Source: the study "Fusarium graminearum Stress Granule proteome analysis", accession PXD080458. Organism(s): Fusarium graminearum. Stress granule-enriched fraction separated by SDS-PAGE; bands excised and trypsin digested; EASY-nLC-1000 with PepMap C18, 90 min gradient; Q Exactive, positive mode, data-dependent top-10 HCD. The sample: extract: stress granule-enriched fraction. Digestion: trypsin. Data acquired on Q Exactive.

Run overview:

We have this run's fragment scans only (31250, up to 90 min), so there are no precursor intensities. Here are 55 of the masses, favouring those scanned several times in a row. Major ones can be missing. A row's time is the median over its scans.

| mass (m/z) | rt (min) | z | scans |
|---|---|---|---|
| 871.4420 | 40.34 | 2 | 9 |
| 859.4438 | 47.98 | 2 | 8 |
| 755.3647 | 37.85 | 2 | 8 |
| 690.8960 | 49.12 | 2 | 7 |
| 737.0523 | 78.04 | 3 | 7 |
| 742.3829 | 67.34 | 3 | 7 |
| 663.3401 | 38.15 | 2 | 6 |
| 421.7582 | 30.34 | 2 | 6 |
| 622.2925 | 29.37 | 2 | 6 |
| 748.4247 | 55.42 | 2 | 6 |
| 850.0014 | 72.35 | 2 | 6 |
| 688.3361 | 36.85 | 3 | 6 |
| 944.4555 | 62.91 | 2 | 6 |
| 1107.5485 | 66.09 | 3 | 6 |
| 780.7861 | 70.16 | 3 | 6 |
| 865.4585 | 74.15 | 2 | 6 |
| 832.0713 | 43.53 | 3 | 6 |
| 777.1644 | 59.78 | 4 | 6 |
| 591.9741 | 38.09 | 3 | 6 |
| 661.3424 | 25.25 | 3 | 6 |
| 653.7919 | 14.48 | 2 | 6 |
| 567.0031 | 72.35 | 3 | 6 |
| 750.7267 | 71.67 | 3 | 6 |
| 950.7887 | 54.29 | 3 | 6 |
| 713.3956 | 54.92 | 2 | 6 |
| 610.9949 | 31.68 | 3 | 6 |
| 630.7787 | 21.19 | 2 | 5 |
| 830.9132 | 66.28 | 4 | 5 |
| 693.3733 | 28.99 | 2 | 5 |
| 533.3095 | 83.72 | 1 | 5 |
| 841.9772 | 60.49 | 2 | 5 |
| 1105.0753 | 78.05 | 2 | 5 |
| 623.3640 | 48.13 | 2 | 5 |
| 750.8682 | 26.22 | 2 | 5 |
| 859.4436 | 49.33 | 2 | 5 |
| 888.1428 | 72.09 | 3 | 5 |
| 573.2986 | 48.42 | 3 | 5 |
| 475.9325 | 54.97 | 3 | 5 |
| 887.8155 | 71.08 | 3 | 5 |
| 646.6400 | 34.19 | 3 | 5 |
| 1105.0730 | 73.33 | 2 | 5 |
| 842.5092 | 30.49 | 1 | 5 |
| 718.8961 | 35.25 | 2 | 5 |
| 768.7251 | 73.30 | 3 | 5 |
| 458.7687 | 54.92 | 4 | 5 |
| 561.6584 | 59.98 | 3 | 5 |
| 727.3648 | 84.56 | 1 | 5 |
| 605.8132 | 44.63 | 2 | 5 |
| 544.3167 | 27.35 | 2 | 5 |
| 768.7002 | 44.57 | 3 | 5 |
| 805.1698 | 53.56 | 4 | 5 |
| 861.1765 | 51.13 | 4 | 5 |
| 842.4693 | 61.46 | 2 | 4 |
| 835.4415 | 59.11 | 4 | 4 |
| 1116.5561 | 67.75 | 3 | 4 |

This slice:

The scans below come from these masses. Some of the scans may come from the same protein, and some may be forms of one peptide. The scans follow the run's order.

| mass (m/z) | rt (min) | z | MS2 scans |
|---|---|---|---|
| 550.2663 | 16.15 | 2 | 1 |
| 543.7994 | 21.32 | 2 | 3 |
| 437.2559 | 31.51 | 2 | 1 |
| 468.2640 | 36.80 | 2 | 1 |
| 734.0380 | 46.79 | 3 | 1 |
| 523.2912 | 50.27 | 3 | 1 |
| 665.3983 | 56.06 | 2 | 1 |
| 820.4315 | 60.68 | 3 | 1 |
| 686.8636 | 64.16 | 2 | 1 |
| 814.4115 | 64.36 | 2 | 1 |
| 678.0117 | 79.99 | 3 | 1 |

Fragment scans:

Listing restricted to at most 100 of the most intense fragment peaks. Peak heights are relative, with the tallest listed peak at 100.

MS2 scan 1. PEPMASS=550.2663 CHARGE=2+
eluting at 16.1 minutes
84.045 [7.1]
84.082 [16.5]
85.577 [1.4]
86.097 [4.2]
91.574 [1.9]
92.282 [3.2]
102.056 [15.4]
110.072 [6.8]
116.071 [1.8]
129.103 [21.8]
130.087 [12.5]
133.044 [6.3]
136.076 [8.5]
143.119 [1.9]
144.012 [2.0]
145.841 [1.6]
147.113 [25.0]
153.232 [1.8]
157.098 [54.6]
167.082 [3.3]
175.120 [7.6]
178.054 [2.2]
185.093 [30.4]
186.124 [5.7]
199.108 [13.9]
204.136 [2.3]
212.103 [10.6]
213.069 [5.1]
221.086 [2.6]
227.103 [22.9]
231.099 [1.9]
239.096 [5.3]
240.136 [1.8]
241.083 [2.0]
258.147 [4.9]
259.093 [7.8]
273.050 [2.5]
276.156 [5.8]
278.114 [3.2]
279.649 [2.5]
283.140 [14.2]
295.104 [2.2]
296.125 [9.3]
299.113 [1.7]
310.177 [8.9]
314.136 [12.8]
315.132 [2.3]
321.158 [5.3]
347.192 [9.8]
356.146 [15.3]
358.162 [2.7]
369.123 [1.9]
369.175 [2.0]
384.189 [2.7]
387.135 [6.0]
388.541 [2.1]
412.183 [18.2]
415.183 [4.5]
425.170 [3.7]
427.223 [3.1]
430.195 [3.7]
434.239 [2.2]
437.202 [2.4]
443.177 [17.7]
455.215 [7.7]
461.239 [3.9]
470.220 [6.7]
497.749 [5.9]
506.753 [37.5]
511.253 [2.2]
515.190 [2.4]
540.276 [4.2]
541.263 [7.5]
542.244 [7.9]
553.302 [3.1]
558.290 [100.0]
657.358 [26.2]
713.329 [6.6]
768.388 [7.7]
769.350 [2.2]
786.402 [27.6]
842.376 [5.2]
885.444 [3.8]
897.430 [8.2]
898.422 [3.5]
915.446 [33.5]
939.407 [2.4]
Sequence: SPEEVPNAEK, almost certain
Labelled peaks: 84.045: Imm-E-H2O, 84.082: Imm-K-NH3, 102.056: Imm-E, 129.103: y1-H2O, 130.087: y1-NH3, 147.113: y1, 157.098: a2, 167.082: b2-H2O, 185.093: b2, 199.108: int PE-CO, 212.103: int PN, 227.103: int PE, 231.099: int EE-CO, 241.083: int EE-H2O, 258.147: y2-H2O, 259.093: int EE, 276.156: y2, 279.649: y5²⁺, 283.140: int PNA, 296.125: b3-H2O, 314.136: b3, 315.132: int NAE, 347.192: y3, 356.146: int PEE, 358.162: int EEV, 412.183: int PNAE, 415.183: a4, 425.170: b4-H2O, 443.177: b4, 455.215: int PEEV, 461.239: y4, 497.749: y9-H2O²⁺, 506.753: y9²⁺, 540.276: y5-H2O, 541.263: p-H2O²⁺, 542.244: b5, 558.290: y5, 657.358: y6, 768.388: y7-H2O, 786.402: y7, 897.430: y8-H2O, 898.422: y8-NH3, 915.446: y8

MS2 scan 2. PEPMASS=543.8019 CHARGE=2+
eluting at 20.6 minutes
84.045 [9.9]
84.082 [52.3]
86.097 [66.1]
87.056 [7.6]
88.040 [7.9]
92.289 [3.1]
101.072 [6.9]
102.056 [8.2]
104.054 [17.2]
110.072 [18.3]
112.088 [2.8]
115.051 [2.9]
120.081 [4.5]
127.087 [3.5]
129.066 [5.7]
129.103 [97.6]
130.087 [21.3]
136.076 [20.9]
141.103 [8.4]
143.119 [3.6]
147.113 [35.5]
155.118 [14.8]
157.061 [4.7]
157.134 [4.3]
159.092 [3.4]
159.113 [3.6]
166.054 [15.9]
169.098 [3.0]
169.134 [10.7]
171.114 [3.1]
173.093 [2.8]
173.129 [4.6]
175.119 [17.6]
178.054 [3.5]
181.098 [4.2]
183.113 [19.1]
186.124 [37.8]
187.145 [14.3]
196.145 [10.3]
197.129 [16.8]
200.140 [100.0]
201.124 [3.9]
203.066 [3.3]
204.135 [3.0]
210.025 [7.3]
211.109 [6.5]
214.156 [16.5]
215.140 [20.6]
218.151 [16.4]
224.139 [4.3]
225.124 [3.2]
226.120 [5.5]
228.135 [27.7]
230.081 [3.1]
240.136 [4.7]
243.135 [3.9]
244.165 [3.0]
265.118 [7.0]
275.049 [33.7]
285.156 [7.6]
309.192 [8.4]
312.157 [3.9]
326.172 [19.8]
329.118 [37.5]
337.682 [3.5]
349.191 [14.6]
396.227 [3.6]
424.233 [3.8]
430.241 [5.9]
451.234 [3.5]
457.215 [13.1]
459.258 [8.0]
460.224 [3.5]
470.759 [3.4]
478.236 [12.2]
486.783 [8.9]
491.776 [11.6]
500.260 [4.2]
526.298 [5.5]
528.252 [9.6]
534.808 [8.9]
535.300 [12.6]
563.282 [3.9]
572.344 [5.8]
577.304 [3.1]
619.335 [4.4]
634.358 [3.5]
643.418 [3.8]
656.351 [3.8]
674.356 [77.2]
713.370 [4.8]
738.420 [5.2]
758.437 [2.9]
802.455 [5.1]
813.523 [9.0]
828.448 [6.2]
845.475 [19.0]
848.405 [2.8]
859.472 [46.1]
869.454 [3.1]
Sequence: NLGKPVEMAK, almost certain
Labelled peaks: 84.045: Imm-E-H2O, 84.082: Imm-K-NH3, 86.097: Imm-L/I, 87.056: a1, 102.056: Imm-E, 104.054: Imm-M, 129.103: y1-H2O, 130.087: y1-NH3, 147.113: y1, 200.140: a2, 201.124: y2-NH3, 211.109: b2-NH3, 218.151: y2, 228.135: b2, 285.156: b3, 326.172: int PVE, 337.682: y6²⁺, 349.191: y3, 396.227: b4-NH3, 430.241: y8²⁺, 457.215: int PVEM, 460.224: y4-H2O, 478.236: y4, 486.783: y9²⁺, 528.252: int PVEMA, 577.304: y5, 656.351: y6-H2O, 674.356: y6, 738.420: b7, 802.455: y7, 859.472: y8, 869.454: b8

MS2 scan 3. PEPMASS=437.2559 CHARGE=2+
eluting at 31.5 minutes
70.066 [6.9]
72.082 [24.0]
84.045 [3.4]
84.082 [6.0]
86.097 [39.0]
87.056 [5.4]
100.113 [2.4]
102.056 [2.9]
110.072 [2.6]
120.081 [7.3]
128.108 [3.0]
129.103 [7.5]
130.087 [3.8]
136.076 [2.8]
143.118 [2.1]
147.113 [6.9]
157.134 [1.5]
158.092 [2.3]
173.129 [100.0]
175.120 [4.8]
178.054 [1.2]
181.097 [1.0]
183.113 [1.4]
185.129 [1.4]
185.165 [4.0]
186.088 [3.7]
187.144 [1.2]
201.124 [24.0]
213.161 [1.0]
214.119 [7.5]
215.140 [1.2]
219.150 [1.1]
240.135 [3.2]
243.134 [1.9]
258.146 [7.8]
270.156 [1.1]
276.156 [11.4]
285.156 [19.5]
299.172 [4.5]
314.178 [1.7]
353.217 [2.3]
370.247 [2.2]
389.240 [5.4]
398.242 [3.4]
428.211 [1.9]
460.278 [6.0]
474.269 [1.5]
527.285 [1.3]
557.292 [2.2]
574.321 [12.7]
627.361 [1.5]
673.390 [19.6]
Sequence: SLVNAIEK, almost certain
Labelled peaks: 72.082: Imm-V, 84.045: Imm-E-H2O, 84.082: Imm-K-NH3, 86.097: Imm-L/I, 87.056: Imm-N, 102.056: Imm-E, 129.103: y1-H2O, 130.087: y1-NH3, 147.113: y1, 157.134: int AI-CO, 158.092: int NA-CO, 173.129: a2, 183.113: b2-H2O, 185.129: int AI, 185.165: int LV-CO, 186.088: int NA, 201.124: b2, 213.161: int LV, 214.119: int VN, 215.140: int IE-CO, 243.134: int IE, 258.146: y2-H2O, 276.156: y2, 285.156: int VNA, 299.172: int NAI, 389.240: y3, 398.242: int LVNA, 460.278: y4, 557.292: y5-NH3, 574.321: y5, 673.390: y6

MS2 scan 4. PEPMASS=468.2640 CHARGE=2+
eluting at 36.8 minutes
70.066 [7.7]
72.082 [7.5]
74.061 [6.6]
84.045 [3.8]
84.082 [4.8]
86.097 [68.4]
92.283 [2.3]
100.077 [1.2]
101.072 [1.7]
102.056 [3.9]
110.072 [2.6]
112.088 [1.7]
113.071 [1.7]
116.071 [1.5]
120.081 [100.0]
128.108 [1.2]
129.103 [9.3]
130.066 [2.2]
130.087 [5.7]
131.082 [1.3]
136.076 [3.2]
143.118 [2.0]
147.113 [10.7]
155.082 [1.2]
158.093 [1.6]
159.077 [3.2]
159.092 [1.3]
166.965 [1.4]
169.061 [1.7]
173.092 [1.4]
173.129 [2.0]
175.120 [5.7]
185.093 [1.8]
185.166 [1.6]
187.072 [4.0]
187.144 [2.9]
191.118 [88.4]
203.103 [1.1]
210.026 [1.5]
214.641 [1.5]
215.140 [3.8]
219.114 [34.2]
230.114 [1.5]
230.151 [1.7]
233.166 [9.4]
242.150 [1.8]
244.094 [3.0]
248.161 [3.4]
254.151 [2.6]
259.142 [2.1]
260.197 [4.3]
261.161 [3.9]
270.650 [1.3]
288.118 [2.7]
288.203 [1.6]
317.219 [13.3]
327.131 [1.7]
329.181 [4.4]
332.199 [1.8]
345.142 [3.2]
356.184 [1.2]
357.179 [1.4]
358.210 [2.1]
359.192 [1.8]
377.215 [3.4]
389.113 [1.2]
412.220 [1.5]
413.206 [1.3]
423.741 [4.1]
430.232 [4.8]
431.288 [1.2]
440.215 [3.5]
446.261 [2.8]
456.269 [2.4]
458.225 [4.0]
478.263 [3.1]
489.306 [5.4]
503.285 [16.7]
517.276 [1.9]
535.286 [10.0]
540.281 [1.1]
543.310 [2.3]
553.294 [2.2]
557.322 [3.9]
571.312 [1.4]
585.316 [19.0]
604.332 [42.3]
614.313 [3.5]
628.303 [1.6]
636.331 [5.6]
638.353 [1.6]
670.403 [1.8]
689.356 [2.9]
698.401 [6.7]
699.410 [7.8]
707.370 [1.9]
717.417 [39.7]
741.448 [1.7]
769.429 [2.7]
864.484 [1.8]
Sequence: AFLTGEGLK, almost certain
Labelled peaks: 74.061: Imm-T, 84.045: Imm-E-H2O, 84.082: Imm-K-NH3, 86.097: Imm-L/I, 102.056: Imm-E, 120.081: Imm-F, 129.103: y1-H2O, 130.087: y1-NH3, 131.082: int TG-CO, 147.113: y1, 159.077: int TG, 169.061: int GE-H2O, 187.072: int GE, 187.144: int LT-CO, 191.118: a2, 215.140: int LT, 219.114: b2, 233.166: int FL-CO, 244.094: int GEG, 260.197: y2, 261.161: int FL, 288.118: int TGE, 317.219: y3, 332.199: b3, 345.142: int TGEG, 357.179: int GEGL, 423.741: y8-H2O²⁺, 446.261: y4, 503.285: y5, 604.332: y6, 699.410: y7-H2O, 717.417: y7, 864.484: y8

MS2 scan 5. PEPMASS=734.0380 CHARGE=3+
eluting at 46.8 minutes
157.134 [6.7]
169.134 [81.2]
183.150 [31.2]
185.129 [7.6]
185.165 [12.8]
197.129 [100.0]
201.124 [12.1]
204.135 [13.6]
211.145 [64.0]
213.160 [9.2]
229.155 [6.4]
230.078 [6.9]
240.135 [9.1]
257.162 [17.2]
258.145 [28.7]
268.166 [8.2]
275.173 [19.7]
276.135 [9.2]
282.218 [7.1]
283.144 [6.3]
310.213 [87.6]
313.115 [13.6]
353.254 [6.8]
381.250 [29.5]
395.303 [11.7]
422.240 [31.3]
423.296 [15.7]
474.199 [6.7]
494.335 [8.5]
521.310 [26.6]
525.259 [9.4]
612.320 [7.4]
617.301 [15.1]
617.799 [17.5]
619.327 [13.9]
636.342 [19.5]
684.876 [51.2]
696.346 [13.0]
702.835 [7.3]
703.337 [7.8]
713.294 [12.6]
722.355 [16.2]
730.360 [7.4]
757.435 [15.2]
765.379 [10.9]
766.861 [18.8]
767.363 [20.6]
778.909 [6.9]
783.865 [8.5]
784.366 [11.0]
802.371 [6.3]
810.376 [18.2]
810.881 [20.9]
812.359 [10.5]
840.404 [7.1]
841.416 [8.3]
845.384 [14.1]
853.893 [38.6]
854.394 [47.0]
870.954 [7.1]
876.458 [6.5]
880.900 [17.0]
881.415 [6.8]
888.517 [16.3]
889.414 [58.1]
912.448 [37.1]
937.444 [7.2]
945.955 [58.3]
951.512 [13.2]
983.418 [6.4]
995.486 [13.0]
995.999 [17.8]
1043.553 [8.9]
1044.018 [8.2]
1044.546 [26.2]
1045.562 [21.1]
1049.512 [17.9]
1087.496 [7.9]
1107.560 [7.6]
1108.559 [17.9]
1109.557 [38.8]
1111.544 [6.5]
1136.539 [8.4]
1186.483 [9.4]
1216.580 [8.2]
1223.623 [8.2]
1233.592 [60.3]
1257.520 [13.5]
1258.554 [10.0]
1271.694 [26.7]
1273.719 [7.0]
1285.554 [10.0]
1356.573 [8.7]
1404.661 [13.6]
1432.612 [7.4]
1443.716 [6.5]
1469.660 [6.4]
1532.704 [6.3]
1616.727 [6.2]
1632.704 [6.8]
Sequence: IPVIASSGAGNPSHFEDVFQK, almost certain
Labelled peaks: 157.134: int IA-CO, 169.134: int PV-CO, 183.150: a2, 185.129: int IA, 185.165: int VI-CO, 197.129: int PV, 211.145: b2, 213.160: int VI, 257.162: y2-H2O, 258.145: y2-NH3, 275.173: y2, 276.135: int FQ, 282.218: a3, 310.213: b3, 381.250: int PVIA, 395.303: a4, 422.240: y3, 423.296: b4, 494.335: b5, 521.310: y4, 525.259: y8²⁺, 617.301: y10²⁺, 617.799: y10²⁺ 13C, 636.342: y5, 696.346: y20³⁺, 702.835: y12²⁺, 703.337: y12²⁺ 13C, 713.294: int PSHFED, 765.379: y6, 766.861: y14²⁺, 767.363: y14²⁺ 13C, 810.376: y15²⁺, 810.881: y15²⁺ 13C, 840.404: b17²⁺, 845.384: y16-NH3²⁺, 853.893: y16²⁺, 854.394: y16²⁺ 13C, 880.900: y17-NH3²⁺, 889.414: y17²⁺, 912.448: y7, 937.444: y18-NH3²⁺, 945.955: y18²⁺, 995.486: y19²⁺, 1044.018: y20²⁺, 1049.512: y8, 1136.539: y9, 1216.580: y10-NH3, 1233.592: y10, 1404.661: y12, 1532.704: y14

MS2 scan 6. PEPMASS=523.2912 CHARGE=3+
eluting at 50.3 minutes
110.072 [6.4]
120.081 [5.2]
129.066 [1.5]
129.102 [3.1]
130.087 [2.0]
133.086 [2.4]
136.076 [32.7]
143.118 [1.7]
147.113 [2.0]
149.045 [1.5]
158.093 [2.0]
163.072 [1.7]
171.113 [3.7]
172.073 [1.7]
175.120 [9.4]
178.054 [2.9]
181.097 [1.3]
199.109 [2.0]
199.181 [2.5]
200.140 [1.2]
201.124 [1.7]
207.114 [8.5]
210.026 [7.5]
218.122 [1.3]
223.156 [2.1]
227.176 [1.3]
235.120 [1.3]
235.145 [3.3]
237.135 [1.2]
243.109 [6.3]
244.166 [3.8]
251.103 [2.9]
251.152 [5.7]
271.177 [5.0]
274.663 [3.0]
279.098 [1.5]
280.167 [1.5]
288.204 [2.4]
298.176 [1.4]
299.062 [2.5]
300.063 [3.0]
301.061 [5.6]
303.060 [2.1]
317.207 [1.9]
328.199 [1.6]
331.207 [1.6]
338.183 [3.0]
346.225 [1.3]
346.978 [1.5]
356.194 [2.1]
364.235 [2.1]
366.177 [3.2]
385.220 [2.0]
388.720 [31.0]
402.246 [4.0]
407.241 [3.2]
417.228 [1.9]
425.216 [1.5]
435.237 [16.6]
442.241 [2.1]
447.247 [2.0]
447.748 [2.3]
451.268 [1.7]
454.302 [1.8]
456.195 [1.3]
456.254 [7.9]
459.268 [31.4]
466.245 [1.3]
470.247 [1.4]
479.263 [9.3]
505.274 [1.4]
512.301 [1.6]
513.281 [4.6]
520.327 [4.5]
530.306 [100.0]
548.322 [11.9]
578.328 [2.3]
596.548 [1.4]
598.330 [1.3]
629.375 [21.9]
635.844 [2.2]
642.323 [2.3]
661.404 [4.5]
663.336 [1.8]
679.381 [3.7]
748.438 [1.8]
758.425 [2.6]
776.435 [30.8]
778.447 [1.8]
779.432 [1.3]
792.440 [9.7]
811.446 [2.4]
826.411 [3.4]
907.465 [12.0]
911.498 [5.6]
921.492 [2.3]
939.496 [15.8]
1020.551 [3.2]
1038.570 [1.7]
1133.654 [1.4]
Sequence: PTVHLLDYVAGNIR, almost certain
Labelled peaks: 110.072: Imm-H, 129.066: int AG, 136.076: Imm-Y, 158.093: y1-NH3, 171.113: a2, 172.073: int GN, 175.120: y1, 181.097: b2-H2O, 199.109: b2, 199.181: int LL-CO, 201.124: int TV, 218.122: b4²⁺, 223.156: int HL-CO, 227.176: int LL, 237.135: int VH, 243.109: int AGN, 251.103: int DY-CO, 251.152: int HL, 271.177: y2-NH3, 274.663: b5²⁺, 279.098: int DY, 280.167: b3-H2O, 288.204: y2, 298.176: b3, 331.207: b6²⁺, 338.183: int TVH, 356.194: int AGNI, 364.235: int HLL, 385.220: y3-NH3, 388.720: b7²⁺, 402.246: y3, 407.241: a4, 417.228: b4-H2O, 435.237: b4, 442.241: y4-NH3, 451.268: int TVHL, 459.268: y4, 470.247: b8²⁺, 479.263: int HLLD, 513.281: y5-NH3, 520.327: a5, 530.306: y5, 548.322: b5, 629.375: y6, 635.844: y11²⁺, 661.404: b6, 748.438: a7, 758.425: b7-H2O, 776.435: b7, 792.440: y7, 907.465: y8, 911.498: a8, 921.492: b8-H2O, 939.496: b8, 1020.551: y9, 1038.570: b9

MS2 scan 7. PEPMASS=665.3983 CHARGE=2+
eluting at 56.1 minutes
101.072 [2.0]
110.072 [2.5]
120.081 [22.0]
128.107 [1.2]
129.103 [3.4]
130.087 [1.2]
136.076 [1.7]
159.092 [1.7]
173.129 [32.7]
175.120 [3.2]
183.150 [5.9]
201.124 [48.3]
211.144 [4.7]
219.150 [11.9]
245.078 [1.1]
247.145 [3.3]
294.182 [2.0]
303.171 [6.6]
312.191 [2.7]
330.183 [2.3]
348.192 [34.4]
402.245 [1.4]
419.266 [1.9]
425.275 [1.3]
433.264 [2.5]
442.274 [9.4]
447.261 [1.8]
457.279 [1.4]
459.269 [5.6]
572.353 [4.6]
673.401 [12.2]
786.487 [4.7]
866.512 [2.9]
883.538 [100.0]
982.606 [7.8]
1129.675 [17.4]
Sequence: TVFVPLTIGGGIR, almost certain
Labelled peaks: 120.081: Imm-F, 173.129: a2, 175.120: y1, 183.150: int PL-CO, 201.124: b2, 211.144: int PL, 219.150: int VF-CO, 247.145: int VF, 294.182: int PLT-H2O, 312.191: int PLT, 330.183: b3-H2O, 348.192: b3, 402.245: y4, 419.266: a4, 425.275: int PLTI, 433.264: y9-H2O²⁺, 442.274: y9²⁺, 447.261: b4, 457.279: int FVPL, 459.269: y5, 572.353: y6, 673.401: y7, 786.487: y8, 866.512: y9-NH3, 883.538: y9, 982.606: y10, 1129.675: y11

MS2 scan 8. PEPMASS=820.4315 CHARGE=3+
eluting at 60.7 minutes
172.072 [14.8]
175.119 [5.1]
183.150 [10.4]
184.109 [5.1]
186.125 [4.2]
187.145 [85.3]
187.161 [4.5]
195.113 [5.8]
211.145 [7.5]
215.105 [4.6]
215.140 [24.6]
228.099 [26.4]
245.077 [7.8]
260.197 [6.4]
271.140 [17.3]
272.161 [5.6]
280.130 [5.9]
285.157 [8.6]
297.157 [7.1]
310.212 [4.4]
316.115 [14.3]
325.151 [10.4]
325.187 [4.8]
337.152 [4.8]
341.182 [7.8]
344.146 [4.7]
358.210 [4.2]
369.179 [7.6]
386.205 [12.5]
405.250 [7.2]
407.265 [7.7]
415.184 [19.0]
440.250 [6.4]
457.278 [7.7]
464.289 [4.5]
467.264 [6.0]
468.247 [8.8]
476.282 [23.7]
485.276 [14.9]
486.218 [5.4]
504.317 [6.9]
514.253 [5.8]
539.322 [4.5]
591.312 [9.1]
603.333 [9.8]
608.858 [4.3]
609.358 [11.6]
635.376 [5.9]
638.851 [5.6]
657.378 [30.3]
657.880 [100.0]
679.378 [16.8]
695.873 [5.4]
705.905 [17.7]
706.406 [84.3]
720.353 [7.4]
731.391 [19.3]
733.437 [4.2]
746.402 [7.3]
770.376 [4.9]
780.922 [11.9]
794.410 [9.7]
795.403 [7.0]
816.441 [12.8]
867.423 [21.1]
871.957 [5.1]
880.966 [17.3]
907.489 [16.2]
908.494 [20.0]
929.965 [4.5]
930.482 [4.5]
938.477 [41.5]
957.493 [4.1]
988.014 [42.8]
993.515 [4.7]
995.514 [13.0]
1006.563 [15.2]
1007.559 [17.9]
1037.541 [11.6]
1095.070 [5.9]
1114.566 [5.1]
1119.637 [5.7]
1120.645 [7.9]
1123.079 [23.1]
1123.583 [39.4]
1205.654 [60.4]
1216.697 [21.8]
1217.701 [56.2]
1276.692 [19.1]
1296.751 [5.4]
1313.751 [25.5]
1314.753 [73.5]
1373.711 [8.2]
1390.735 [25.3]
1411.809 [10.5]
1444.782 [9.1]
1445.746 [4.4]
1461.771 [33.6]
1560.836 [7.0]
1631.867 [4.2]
Sequence: TLGNVVDEAVANAPIKFEDSLTR, almost certain
Labelled peaks: 172.072: int GN, 175.119: y1, 183.150: int PI-CO, 186.125: y3-H2O²⁺, 187.145: a2, 211.145: int PI, 215.105: int VD, 215.140: b2, 245.077: int DE, 271.140: int GNV, 272.161: b3, 285.157: int LGN, 316.115: int DEA, 344.146: int VDE, 358.210: a4, 369.179: b4-NH3, 386.205: b4, 415.184: int VDEA, 457.278: a5, 467.264: b5-H2O, 468.247: b5-NH3, 476.282: y4, 485.276: b5, 591.312: y5, 603.333: y10²⁺, 638.851: y11²⁺, 695.873: y12²⁺, 720.353: y6, 731.391: y13²⁺, 780.922: y14²⁺, 816.441: y15²⁺, 867.423: y7, 871.957: y16-H2O²⁺, 880.966: y16²⁺, 929.965: y17-NH3²⁺, 938.477: y17²⁺, 988.014: y18²⁺, 995.514: y8, 1037.541: y19²⁺, 1114.566: y21-NH3²⁺, 1123.079: y21²⁺, 1123.583: y21²⁺ 13C, 1205.654: y10, 1276.692: y11, 1373.711: y12-NH3, 1390.735: y12, 1461.771: y13, 1560.836: y14, 1631.867: y15

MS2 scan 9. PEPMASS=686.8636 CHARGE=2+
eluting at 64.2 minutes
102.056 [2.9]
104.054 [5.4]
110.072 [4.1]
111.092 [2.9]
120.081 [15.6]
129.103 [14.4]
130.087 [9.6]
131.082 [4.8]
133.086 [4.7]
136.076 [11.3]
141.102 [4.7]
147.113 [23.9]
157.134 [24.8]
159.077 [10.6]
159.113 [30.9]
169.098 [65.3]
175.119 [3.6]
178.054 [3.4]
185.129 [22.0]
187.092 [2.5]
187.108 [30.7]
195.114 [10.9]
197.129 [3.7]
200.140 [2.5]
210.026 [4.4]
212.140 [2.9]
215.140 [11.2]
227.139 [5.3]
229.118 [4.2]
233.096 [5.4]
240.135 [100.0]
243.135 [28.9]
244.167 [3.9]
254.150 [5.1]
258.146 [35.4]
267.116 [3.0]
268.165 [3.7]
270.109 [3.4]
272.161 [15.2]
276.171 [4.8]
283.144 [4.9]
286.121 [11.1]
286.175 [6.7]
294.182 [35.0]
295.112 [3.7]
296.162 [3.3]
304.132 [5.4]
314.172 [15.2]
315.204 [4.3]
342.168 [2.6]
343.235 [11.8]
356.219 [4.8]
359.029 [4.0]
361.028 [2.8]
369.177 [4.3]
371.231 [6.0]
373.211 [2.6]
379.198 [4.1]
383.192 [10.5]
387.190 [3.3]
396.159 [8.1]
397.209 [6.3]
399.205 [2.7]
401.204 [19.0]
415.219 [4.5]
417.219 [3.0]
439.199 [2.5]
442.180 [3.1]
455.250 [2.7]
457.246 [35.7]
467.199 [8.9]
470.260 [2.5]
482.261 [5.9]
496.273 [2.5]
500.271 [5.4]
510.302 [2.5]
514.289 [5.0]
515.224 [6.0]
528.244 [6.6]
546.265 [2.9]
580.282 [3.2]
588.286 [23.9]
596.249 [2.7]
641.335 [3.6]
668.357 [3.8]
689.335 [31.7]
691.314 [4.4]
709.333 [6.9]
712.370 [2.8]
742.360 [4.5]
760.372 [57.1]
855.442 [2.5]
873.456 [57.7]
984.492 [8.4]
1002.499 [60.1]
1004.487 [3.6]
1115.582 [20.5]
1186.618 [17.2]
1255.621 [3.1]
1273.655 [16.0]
Sequence: VSALEIATMYFK, almost certain
Labelled peaks: 102.056: Imm-E, 104.054: Imm-M, 120.081: Imm-F, 129.103: y1-H2O, 130.087: y1-NH3, 131.082: int SA-CO, 136.076: Imm-Y, 147.113: y1, 157.134: int AL-CO, 159.077: int SA, 159.113: a2, 169.098: b2-H2O, 185.129: int AL, 187.108: b2, 215.140: int LE-CO, 233.096: int TM, 240.135: b3-H2O, 243.135: int LE, 254.150: int SAL-H2O, 258.146: b3, 267.116: int MY-CO, 268.165: int IAT-H2O, 272.161: int SAL, 276.171: y2-H2O, 286.121: int ATM-H2O, 286.175: int IAT, 294.182: y2, 295.112: int MY, 296.162: int ALE-H2O, 304.132: int ATM, 314.172: int ALE, 343.235: a4, 356.219: int LEI, 371.231: b4, 396.159: int TMY, 401.204: int SALE, 415.219: int EIAT, 417.219: int IATM, 442.180: int MYF, 457.246: y3, 467.199: int ATMY, 482.261: b5-H2O, 500.271: b5, 588.286: y4, 689.335: y5, 742.360: y6-H2O, 760.372: y6, 855.442: y7-H2O, 873.456: y7, 984.492: y8-H2O, 1002.499: y8, 1115.582: y9, 1186.618: y10, 1273.655: y11

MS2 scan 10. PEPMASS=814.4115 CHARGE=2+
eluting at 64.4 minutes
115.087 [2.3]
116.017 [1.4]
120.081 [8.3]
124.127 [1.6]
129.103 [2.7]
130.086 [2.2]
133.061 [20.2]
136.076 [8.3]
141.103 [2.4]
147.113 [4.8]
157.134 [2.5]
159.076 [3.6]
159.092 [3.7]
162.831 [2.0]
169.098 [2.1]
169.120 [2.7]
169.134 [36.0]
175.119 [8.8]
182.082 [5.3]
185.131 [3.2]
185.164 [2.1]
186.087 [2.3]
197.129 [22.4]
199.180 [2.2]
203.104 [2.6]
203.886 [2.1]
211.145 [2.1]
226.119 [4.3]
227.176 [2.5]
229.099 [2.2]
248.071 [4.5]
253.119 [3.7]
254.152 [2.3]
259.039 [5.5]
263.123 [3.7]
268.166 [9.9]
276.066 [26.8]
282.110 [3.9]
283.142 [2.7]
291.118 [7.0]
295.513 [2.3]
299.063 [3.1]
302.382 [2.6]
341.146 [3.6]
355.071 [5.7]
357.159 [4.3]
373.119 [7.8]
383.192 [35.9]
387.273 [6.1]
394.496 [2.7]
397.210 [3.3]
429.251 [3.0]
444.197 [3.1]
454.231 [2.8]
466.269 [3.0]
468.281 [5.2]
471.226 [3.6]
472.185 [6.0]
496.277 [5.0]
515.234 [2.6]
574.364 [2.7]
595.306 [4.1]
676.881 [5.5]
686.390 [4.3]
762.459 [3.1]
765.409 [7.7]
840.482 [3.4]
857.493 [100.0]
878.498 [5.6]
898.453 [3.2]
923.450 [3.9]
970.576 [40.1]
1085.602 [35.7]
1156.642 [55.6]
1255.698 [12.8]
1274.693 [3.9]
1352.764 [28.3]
Sequence: DC[+57.0215]PVADLPMLEIVR, almost certain
Labelled peaks: 169.134: int PV-CO, 175.119: y1, 197.129: int PV, 211.145: int LP, 229.099: int PM, 248.071: a2, 268.166: int PVA, 276.066: b2, 357.159: int C[+57.0215]PV, 373.119: b3, 383.192: int PVAD, 387.273: y3, 397.210: int ADLP, 429.251: y7²⁺, 471.226: int PMLE, 472.185: b4, 496.277: int PVADL, 676.881: y12²⁺, 857.493: y7, 970.576: y8, 1085.602: y9, 1156.642: y10, 1255.698: y11, 1352.764: y12

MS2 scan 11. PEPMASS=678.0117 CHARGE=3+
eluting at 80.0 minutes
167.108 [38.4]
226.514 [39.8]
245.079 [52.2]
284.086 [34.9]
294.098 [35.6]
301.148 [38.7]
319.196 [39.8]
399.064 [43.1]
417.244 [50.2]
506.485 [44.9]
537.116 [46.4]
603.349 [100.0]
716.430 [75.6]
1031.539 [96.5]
Sequence: no confident match

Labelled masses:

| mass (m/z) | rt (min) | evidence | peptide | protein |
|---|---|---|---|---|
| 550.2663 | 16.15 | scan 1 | SPEEVPNAEK | Imidazole glycerol phosphate synthase hisHF (A0A2H3GXZ0) |
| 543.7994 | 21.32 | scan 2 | NLGKPVEMAK | Imidazole glycerol phosphate synthase hisHF (A0A2H3GXZ0) |
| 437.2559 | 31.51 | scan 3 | SLVNAIEK | Imidazole glycerol phosphate synthase hisHF (A0A2H3GXZ0) |
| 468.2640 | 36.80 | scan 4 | AFLTGEGLK | Imidazole glycerol phosphate synthase hisHF (A0A2H3GXZ0) |
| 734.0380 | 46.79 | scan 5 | IPVIASSGAGNPSHFEDVFQK | Imidazole glycerol phosphate synthase hisHF (A0A2H3GXZ0) |
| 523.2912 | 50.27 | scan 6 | PTVHLLDYVAGNIR | Imidazole glycerol phosphate synthase hisHF (A0A2H3GXZ0) |
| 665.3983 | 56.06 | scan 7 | TVFVPLTIGGGIR | Imidazole glycerol phosphate synthase hisHF (A0A2H3GXZ0) |
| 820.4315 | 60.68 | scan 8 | TLGNVVDEAVANAPIKFEDSLTR | Imidazole glycerol phosphate synthase hisHF (A0A2H3GXZ0) |
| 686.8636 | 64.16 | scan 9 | VSALEIATMYFK | Imidazole glycerol phosphate synthase hisHF (A0A2H3GXZ0) |
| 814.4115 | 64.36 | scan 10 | DC[+57.0215]PVADLPMLEIVR | Imidazole glycerol phosphate synthase hisHF (A0A2H3GXZ0) |
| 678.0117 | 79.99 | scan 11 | unknown | - |

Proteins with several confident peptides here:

- Scans 1, 2, 3, 4, 5, 6, 7, 8, 9 and 10: 10 peptides of Imidazole glycerol phosphate synthase hisHF (FUG_LOCUS179030, A0A2H3GXZ0, Gibberella zeae). These scans cover residues 2-23, 33-42, 202-233, 270-279, 299-312, 317-329, 339-350 and 489-509 of its 549 residues.